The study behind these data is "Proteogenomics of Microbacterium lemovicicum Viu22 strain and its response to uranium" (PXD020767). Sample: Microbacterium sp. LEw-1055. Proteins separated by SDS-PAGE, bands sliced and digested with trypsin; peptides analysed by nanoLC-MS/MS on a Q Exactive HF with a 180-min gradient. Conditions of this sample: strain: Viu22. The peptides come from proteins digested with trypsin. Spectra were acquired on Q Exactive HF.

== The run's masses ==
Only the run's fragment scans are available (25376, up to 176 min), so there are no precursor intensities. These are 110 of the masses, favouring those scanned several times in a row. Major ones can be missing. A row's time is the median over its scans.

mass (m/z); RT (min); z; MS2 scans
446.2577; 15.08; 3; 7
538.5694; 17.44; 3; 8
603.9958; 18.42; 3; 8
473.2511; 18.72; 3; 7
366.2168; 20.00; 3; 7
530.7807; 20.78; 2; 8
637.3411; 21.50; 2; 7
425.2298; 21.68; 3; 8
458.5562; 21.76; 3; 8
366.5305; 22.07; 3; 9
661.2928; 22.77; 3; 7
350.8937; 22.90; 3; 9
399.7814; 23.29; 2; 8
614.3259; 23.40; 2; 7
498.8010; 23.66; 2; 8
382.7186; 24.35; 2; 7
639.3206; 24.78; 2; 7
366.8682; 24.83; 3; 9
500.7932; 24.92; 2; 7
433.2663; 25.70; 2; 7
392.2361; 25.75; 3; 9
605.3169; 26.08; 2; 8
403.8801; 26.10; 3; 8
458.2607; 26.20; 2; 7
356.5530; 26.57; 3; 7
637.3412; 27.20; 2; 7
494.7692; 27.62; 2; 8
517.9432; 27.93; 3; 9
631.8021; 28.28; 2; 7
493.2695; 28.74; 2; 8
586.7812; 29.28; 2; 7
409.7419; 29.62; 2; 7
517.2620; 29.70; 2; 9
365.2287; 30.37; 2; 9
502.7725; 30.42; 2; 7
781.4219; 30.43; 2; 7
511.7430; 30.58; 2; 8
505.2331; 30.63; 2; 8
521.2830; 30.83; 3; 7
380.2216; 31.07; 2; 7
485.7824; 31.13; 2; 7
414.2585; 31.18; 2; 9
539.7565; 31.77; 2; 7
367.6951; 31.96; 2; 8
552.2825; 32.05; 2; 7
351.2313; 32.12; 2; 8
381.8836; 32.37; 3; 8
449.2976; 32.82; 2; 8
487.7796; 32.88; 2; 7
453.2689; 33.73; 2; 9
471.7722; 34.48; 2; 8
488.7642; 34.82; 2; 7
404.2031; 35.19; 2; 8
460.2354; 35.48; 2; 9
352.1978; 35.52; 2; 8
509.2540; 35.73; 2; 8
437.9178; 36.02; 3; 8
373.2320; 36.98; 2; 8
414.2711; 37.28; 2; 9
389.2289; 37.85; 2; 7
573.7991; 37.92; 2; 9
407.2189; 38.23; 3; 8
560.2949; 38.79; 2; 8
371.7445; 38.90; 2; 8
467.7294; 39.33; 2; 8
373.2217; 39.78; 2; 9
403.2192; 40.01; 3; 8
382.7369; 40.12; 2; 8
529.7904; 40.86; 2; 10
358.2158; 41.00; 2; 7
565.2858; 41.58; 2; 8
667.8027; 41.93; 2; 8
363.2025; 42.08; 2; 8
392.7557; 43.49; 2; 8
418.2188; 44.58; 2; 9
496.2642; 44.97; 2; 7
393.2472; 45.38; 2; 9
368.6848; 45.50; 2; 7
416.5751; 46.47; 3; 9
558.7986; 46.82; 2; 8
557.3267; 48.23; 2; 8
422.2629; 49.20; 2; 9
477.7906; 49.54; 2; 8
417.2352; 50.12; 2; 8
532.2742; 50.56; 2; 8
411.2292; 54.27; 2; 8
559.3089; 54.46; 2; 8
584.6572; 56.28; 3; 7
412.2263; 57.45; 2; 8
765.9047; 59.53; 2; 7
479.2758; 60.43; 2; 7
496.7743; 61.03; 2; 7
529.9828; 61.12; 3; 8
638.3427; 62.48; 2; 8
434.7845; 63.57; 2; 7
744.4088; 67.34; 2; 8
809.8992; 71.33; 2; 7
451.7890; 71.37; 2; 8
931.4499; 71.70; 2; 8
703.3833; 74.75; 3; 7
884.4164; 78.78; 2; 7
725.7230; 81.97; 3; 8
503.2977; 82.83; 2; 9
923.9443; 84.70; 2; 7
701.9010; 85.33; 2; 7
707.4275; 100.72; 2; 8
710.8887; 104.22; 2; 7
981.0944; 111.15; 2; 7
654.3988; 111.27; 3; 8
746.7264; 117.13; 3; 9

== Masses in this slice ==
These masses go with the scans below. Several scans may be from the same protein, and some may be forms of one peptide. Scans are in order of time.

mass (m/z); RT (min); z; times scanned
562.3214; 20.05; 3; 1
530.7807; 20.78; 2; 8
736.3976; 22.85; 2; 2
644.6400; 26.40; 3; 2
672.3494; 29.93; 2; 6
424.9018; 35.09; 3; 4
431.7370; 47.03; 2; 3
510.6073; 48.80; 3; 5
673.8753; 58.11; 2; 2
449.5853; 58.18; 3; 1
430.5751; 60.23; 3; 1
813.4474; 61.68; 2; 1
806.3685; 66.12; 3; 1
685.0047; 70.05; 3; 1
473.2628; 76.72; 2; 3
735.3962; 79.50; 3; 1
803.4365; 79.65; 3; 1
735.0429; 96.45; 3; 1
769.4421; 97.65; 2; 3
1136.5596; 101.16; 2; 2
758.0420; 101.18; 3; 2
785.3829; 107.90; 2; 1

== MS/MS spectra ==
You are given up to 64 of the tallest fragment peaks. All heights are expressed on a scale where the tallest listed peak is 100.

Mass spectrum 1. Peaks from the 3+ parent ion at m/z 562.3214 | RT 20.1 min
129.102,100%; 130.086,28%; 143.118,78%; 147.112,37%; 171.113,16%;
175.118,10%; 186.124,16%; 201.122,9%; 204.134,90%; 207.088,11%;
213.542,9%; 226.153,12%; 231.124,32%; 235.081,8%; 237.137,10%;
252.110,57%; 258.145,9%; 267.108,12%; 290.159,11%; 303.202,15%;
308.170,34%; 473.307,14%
Annotation: y1-H2O 129.102 | y2 204.134 | a2 143.118 | internal HN 252.110 | y1 147.112 | b3 308.170 | y1-NH3 130.086 | y2-H2O 186.124 | b2 171.113 | y3 303.202 | y5 473.307 | internal HE 267.108 | internal PK 226.153 | b3-H2O 290.159 | internal TVG 258.145 | internal VT 201.122
Likeliest peptide: AVHNPKHEVTVGLVGK [90%]

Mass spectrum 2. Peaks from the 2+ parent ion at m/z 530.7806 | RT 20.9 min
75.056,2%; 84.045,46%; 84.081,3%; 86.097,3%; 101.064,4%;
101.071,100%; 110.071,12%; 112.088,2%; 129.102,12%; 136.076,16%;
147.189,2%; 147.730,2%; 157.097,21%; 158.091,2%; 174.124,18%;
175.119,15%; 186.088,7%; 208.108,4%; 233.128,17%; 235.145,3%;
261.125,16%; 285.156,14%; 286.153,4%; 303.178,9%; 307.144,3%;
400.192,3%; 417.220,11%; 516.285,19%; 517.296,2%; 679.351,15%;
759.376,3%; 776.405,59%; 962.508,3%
Annotation: immonium Q 101.071 | y6 776.405 | immonium Q-NH3 84.045 | b2 157.097 | y4 516.285 | internal PY-CO 233.128 | internal PY 261.125 | immonium Y 136.076 | y5 679.351 | y1 175.119 | b3 285.156 | a2 129.102 | y3 417.220 | y2 303.178 | internal GQ 186.088 | y2-NH3 286.153 | y6-NH3 759.376 | y3-NH3 400.192 | y1-NH3 158.091 | immonium R-NH3 112.088
Likeliest peptide: VGQPYVNQR [99%]
Protein: Small ribosomal subunit protein uS2 (rpsB, A0A147EVH8, Microbacterium testaceum)

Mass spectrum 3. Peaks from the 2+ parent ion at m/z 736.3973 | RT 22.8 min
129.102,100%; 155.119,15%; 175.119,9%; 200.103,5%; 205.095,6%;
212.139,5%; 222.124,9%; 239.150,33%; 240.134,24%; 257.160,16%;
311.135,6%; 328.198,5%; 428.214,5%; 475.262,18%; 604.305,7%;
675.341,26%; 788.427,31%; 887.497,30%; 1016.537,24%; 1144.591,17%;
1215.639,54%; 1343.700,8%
Annotation: y11 1215.639 | b2-H2O 239.150 | y7 788.427 | y8 887.497 | y6 675.341 | y9 1016.537 | b2-NH3 240.134 | y4 475.262 | y10 1144.591 | b2 257.160 | y1 175.119 | y12 1343.700 | y5 604.305 | b3 328.198 | internal AQEV 428.214 | internal QA 200.103
Likeliest peptide: KQAQEVIAEQATR [75%]; else KQAQEVLAEQATR [20%]
Protein: Small ribosomal subunit protein uS2 (rpsB, A0A147EVH8, Microbacterium testaceum)

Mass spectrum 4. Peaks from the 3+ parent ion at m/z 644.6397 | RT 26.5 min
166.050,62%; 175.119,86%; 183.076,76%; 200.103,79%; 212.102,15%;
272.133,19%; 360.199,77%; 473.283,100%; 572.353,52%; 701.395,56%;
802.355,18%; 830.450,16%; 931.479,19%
Annotation: y4 473.283 | y1 175.119 | b2 200.103 | y3 360.199 | b2-NH3 183.076 | y6 701.395 | y5 572.353 | y2-NH3 272.133 | y8 931.479
Likeliest peptide: AQEQGRTDDTEEVIANR [99%]

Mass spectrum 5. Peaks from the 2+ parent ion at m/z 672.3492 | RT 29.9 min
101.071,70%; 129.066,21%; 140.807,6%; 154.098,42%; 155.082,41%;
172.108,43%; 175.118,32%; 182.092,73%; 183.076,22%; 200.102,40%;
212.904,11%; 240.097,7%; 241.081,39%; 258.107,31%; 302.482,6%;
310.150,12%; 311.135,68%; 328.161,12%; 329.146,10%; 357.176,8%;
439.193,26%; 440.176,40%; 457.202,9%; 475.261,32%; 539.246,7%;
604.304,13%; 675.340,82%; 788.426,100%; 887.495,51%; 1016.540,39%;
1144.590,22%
Annotation: y7 788.426 | y6 675.340 | b2-H2O 182.092 | a1 101.071 | b3-NH3 311.135 | y8 887.495 | a2 172.108 | b4-NH3 440.176 | b2 200.102 | y9 1016.540 | y4 475.261 | y1 175.118 | internal QE 258.107 | b4-H2O 439.193 | b2-NH3 183.076 | y10 1144.590 | y5 604.304 | b3 328.161 | b3-H2O 310.150 | internal AQE 329.146 | b4 457.202 | internal QEV 357.176 | b5-NH3 539.246 | internal QE-H2O 240.097
Likeliest peptide: QAQEVIAEQATR [75%]; else QAQEVLAEQATR [20%]
Protein: Small ribosomal subunit protein uS2 (rpsB, A0A147EVH8, Microbacterium testaceum)

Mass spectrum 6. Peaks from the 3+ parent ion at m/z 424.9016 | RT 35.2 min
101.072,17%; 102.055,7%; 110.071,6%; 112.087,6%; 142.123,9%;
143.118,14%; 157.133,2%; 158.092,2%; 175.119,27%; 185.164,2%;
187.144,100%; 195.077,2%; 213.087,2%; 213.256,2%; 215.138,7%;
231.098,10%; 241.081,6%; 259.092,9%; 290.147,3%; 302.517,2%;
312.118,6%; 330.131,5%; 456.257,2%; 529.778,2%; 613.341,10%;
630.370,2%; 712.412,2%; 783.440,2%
Annotation: a2 187.144 | y1 175.119 | internal EE-CO 231.098 | y5-NH3 613.341 | internal EE 259.092 | b2 215.138 | immonium E 102.055 | internal EEA-H2O 312.118 | immonium R-NH3 112.087 | internal EE-H2O 241.081 | internal EEA 330.131 | y2 290.147 | y6-NH3 712.412 | y9 2+ 529.778 | y7-NH3 783.440 | y5 630.370 | y8-H2O 2+ 456.257 | y1-NH3 158.092
Likeliest peptide: TIEEAVAIRDR [90%]
Protein: NADH dehydrogenase (NS220_12280, A0A147EVG0, Microbacterium testaceum)

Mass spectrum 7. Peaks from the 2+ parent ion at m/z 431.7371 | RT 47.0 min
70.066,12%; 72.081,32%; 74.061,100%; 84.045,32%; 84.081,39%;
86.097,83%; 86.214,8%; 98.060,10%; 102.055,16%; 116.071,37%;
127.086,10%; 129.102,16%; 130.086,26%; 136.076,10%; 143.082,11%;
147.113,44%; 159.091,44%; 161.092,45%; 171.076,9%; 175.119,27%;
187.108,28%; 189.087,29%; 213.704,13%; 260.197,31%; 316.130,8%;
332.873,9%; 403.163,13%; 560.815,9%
Annotation: a1 74.061 | immonium L/I 86.097 | a2 161.092 | y1 147.113 | immonium W 159.091 | immonium K-NH3 84.081 | immonium E-H2O 84.045 | immonium V 72.081 | y2 260.197 | b2 189.087 | y1-NH3 130.086 | y1-H2O 129.102 | immonium E 102.055 | internal SEW 403.163 | b2-H2O 171.076 | internal EW 316.130
Likeliest peptide: TSEWVLK [85%]; else anything else [15%]
Protein: NADH dehydrogenase (NS220_12280, A0A147EVG0, Microbacterium testaceum)

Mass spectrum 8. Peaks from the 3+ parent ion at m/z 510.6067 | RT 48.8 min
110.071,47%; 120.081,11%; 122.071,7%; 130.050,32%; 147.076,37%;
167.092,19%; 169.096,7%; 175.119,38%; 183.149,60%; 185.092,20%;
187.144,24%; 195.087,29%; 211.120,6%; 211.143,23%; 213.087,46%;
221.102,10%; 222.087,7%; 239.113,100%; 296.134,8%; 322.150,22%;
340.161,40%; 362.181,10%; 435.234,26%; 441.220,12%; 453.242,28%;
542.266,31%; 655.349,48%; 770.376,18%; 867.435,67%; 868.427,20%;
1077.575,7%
Annotation: b2 239.113 | y7 867.435 | internal LP-CO 183.149 | y5 655.349 | immonium H 110.071 | internal PD 213.087 | b3 340.161 | y1 175.119 | y4 542.266 | b4 453.242 | b4-H2O 435.234 | internal LP 211.143 | b3-H2O 322.150 | internal PD-CO 185.092 | y6 770.376 | y3 441.220 | b2-H2O 221.102 | y9 1077.575 | a2 211.120
Likeliest peptide: THTLPLPDLTHER [99%]

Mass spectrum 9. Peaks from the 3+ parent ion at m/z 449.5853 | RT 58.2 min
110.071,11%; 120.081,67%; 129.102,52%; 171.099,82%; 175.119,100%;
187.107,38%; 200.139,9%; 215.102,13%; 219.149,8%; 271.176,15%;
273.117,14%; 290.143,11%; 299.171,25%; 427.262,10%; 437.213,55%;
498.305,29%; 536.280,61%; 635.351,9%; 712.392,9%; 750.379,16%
Annotation: y1 175.119 | immonium F 120.081 | y4 536.280 | y3 437.213 | internal VD-CO 187.107 | b6 498.305 | internal AAGV 299.171 | y6 750.379 | b3 271.176 | y2-NH3 273.117 | internal VD 215.102 | y2 290.143 | b2 200.139 | b8 712.392 | y5 635.351
Likeliest peptide: AKAAGVVDVVFDR [99%]

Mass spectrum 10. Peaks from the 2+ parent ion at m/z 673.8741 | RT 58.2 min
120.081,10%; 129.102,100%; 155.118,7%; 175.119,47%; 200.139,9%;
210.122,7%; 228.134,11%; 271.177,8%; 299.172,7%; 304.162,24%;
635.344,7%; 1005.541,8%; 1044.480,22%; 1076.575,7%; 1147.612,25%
The same neutral mass as scan 9, in a different charge state and at about the same time. The peaks in common include that scan's b2, b3 and y1.
Annotation: y1 175.119 | y11 1147.612 | internal AGV 228.134 | immonium F 120.081 | b2 200.139 | y9 1005.541 | b3 271.177 | internal AAGV 299.172 | y10 1076.575
Likeliest peptide: AKAAGVVDVVFDR [90%]

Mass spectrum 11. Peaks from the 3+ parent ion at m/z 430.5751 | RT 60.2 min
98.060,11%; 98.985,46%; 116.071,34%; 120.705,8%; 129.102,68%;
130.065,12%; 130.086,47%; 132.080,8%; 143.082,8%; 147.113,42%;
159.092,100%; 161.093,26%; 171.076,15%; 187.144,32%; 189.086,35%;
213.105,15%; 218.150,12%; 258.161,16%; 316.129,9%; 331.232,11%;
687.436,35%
Against scan 7, this peptide measures about 427.24 Da heavier. Shared peaks include scan 7's b2 and y1. Moved by the same mass: that scan's y2 to 687.436 (y6 here).
Annotation: immonium W 159.092 | y1-H2O 129.102 | y1-NH3 130.086 | y1 147.113 | b2 189.086 | y6 687.436 | a2 161.093 | b2-H2O 171.076 | y2 218.150 | y3 331.232 | internal EW 316.129
Likeliest peptide: TSEWVLKDLAK [99%]
Protein: NADH dehydrogenase (NS220_12280, A0A147EVG0, Microbacterium testaceum)

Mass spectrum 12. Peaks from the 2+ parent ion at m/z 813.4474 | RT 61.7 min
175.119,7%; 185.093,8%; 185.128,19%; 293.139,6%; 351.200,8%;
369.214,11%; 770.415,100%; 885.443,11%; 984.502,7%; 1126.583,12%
Annotation: y8 770.415 | b2 185.128 | y12 1126.583 | b4-H2O 369.214 | y9 885.443 | internal PS 185.093 | y1 175.119 | y10 984.502
Likeliest peptide: ALTTLAAVDPAPSTAAR [90%]

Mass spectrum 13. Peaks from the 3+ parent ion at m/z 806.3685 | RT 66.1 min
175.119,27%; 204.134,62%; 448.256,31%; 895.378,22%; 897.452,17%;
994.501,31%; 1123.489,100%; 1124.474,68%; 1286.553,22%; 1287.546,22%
Annotation: b10 1123.489 | y2 204.134 | y4 448.256 | y10 994.501 | b11 13C 1287.546 | b11 1286.553 | b8 895.378 | y9 897.452
Likeliest peptide: RAGAESC[Carbamidomethyl]YIDYHPSFGASPFGK [90%]

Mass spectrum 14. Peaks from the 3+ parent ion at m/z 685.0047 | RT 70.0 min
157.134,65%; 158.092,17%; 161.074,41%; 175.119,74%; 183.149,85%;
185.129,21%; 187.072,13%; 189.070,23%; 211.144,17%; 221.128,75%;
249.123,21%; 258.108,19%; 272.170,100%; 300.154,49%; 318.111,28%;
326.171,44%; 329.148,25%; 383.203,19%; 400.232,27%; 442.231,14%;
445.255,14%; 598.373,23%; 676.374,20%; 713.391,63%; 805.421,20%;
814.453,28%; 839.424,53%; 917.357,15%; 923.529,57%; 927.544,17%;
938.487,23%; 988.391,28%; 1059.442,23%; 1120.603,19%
Annotation: y1 175.119 | y7 713.391 | y9 923.529 | internal PID 326.171 | b9 988.391 | y4 400.232 | internal DAAA 329.148 | y6 598.373 | b10 1059.442 | y4-NH3 383.203 | internal DAA 258.108 | y1-NH3 158.092 | b8 917.357
Likeliest peptide: KGWDDEDAAAAPIDVVPGAR [90%]

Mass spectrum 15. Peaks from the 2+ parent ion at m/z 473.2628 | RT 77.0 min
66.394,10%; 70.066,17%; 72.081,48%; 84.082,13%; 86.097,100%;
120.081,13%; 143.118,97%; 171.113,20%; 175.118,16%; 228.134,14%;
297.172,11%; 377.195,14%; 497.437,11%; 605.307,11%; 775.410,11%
Annotation: immonium L/I 86.097 | a2 143.118 | b2 171.113 | y1 175.118 | b3 228.134 | y3 377.195 | y5 605.307 | y7 775.410
Likeliest peptide: GLGLLDMAR [99%]

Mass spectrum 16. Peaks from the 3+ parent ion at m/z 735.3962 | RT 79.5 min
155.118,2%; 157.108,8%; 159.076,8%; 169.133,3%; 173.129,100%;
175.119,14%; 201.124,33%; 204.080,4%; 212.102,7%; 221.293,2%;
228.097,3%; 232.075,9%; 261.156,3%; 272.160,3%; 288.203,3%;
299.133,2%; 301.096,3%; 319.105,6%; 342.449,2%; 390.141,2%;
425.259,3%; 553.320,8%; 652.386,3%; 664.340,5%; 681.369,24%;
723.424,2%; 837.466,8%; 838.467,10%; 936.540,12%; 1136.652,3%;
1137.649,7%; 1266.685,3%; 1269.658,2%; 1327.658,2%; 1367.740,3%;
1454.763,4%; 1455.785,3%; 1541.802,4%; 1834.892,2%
Annotation: no ion series assigned
Likeliest peptide: no confident match

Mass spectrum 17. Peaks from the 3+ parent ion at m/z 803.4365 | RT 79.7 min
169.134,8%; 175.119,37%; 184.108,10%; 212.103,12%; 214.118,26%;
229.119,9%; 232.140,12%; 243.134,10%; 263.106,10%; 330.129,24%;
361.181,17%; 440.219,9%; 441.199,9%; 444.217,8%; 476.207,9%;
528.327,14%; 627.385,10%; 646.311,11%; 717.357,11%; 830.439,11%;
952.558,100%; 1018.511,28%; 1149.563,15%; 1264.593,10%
Annotation: y8 952.558 | y1 175.119 | b3 214.118 | y4 528.327 | internal EI 243.134 | internal VE 229.119
Likeliest peptide: AAAAQQAGVFDAEIIPVEVPQKR [60%]; else anything else [40%]
Likely interfering peptide: QTLDMSTLAGIDEGR (2+, m/z 803.89): y2 232.140 | y3 361.181 | y4 476.207 | y7 717.357 | y8 830.439 | y10 1018.511 | y11 1149.563

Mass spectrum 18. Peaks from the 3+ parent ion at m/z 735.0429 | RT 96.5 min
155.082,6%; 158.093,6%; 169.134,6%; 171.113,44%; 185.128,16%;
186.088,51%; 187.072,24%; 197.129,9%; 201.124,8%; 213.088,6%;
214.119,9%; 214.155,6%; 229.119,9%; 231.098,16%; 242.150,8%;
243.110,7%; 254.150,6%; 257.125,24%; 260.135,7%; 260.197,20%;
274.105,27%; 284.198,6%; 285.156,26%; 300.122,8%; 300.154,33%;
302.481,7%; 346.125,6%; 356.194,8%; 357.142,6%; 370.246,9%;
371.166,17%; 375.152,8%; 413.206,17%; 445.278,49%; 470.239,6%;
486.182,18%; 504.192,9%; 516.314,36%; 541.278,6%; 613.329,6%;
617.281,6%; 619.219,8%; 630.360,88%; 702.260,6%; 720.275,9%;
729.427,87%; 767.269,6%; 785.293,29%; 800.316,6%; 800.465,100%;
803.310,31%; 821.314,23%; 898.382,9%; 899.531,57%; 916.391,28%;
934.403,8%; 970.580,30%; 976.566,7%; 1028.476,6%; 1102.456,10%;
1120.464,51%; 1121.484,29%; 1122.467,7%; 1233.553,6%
Annotation: y8 800.465 | y6 630.360 | y7 729.427 | y9 899.531 | b11 1120.464 | internal NA 186.088 | y4 445.278 | internal AV 171.113 | y5 516.314 | internal IAD 300.154 | b8-H2O 803.310 | y10 970.580 | b9-H2O 916.391 | b3 274.105 | internal AVN 285.156 | internal GE 187.072 | internal AGQ 257.125 | b8 821.314 | y2 260.197 | b5-H2O 486.182 | internal NAGQ 371.166 | internal IA 185.128 | internal ET 231.098 | b11-H2O 1102.456 | b7 720.275 | internal VN 214.119 | b5 504.192 | internal DL 229.119 | y3-H2O 370.246 | internal AVNA 356.194 | b6 619.219 | internal DL-CO 201.124 | internal QI 242.150 | b4 375.152 | b9 934.403 | internal NAG 243.110 | internal NA-CO 158.093 | y6-NH3 613.329 | internal TED 346.125 | internal ET-H2O 213.088 | internal LAV 284.198 | b7-H2O 702.260 | b12 1233.553 | b4-H2O 357.142 | internal QI-CO 214.155
Likeliest peptide: SGETEDTTIADLAVAVNAGQIK [99%]
Protein: Enolase (eno, A0A147EVE7, Microbacterium testaceum)

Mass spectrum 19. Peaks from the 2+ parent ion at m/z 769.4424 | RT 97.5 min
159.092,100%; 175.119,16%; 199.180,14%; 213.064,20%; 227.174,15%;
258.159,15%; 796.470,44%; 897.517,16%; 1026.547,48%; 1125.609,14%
Annotation: immonium W 159.092 | y9 1026.547 | y7 796.470 | y1 175.119 | y8 897.517 | b2 227.174 | a2 199.180 | y10 1125.609
Likeliest peptide: ILWVETPSNPLLR [99%]

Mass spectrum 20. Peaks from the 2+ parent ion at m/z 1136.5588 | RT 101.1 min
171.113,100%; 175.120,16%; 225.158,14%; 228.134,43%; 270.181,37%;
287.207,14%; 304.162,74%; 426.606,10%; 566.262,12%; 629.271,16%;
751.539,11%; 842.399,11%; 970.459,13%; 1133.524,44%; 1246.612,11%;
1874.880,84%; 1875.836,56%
Annotation: b2 171.113 | y16 1874.880 | y2 304.162 | y8 1133.524 | internal VQ 228.134 | b3 270.181 | y1 175.120 | y7 970.459 | y4 566.262 | y9 1246.612 | y6 842.399
Likeliest peptide: VAVQPGGC[Carbamidomethyl]SGLIYQLYFDER [99%]
Protein: Core domain-containing protein (MTE01_07680, A0A4Y3QJJ0, Microbacterium testaceum)

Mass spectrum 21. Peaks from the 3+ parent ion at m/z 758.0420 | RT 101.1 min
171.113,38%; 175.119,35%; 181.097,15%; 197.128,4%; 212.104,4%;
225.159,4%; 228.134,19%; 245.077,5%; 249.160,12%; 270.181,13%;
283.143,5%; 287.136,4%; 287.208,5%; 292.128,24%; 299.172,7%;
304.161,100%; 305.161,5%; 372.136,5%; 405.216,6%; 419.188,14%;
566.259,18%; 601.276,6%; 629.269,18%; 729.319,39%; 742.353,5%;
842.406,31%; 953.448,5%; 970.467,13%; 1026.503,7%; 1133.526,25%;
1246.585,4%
Same neutral mass as scan 20, at another charge and at about the same time. Recurring here: scan 20's b2, b3, y1, y2, y4, y6, y7 and y8.
Annotation: y2 304.161 | y5 729.319 | b2 171.113 | y1 175.119 | y6 842.406 | y8 1133.526 | internal YQ 292.128 | internal VQ 228.134 | y4 566.259 | y3 419.188 | y7 970.467 | b3 270.181 | internal AVQ 299.172 | b11 1026.503 | internal IYQ 405.216 | internal PGGC[Carbamidomethyl] 372.136 | internal DE 245.077 | y2-NH3 287.136 | internal PGG 212.104
Likeliest peptide: VAVQPGGC[Carbamidomethyl]SGLIYQLYFDER [99%]
Protein: Core domain-containing protein (MTE01_07680, A0A4Y3QJJ0, Microbacterium testaceum)

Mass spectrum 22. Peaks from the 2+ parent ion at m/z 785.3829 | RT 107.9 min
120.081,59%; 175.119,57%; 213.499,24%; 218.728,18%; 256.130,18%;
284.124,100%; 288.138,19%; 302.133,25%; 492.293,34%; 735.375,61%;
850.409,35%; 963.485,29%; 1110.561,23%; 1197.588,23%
Annotation: b3-H2O 284.124 | y7 735.375 | immonium F 120.081 | y1 175.119 | y8 850.409 | y4 492.293 | y9 963.485 | b3 302.133 | y11 1197.588 | y10 1110.561
Likeliest peptide: DSVASFLDGADVAFR [99%]

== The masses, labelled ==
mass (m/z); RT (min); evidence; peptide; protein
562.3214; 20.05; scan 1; AVHNPKHEVTVGLVGK; -
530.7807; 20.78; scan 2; VGQPYVNQR; rpsB
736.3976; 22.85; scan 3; KQAQEVIAEQATR (I or L uncertain); rpsB
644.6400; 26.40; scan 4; AQEQGRTDDTEEVIANR; -
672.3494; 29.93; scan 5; QAQEVIAEQATR (I or L uncertain); rpsB
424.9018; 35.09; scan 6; TIEEAVAIRDR; NADH dehydrogenase (A0A147EVG0)
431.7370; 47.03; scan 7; TSEWVLK; NADH dehydrogenase (A0A147EVG0)
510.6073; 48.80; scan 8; THTLPLPDLTHER; -
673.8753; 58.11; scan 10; AKAAGVVDVVFDR; -
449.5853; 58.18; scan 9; AKAAGVVDVVFDR; -
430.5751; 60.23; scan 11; TSEWVLKDLAK; NADH dehydrogenase (A0A147EVG0)
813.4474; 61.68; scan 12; ALTTLAAVDPAPSTAAR; -
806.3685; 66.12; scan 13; RAGAESC[Carbamidomethyl]YIDYHPSFGASPFGK; -
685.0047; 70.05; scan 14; KGWDDEDAAAAPIDVVPGAR; -
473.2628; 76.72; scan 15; GLGLLDMAR; -
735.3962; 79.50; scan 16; no label; -
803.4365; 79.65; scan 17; AAAAQQAGVFDAEIIPVEVPQKR (uncertain); -
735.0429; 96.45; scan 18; SGETEDTTIADLAVAVNAGQIK; eno
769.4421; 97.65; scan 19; ILWVETPSNPLLR; -
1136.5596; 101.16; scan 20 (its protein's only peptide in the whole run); VAVQPGGC[Carbamidomethyl]SGLIYQLYFDER; Core domain-containing protein (A0A4Y3QJJ0) (rests on one peptide)
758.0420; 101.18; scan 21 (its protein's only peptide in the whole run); VAVQPGGC[Carbamidomethyl]SGLIYQLYFDER; Core domain-containing protein (A0A4Y3QJJ0) (rests on one peptide)
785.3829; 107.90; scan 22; DSVASFLDGADVAFR; -

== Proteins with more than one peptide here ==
- Scans 2, 3 and 5: 3 peptides of Small ribosomal subunit protein uS2 (rpsB, A0A147EVH8, Microbacterium testaceum). These scans cover residues 74-95 of its 301 residues.
- Scans 6, 7 and 11: 3 peptides of NADH dehydrogenase (NS220_12280, A0A147EVG0, Microbacterium testaceum). These scans cover residues 130-140 and 217-227 of its 461 residues.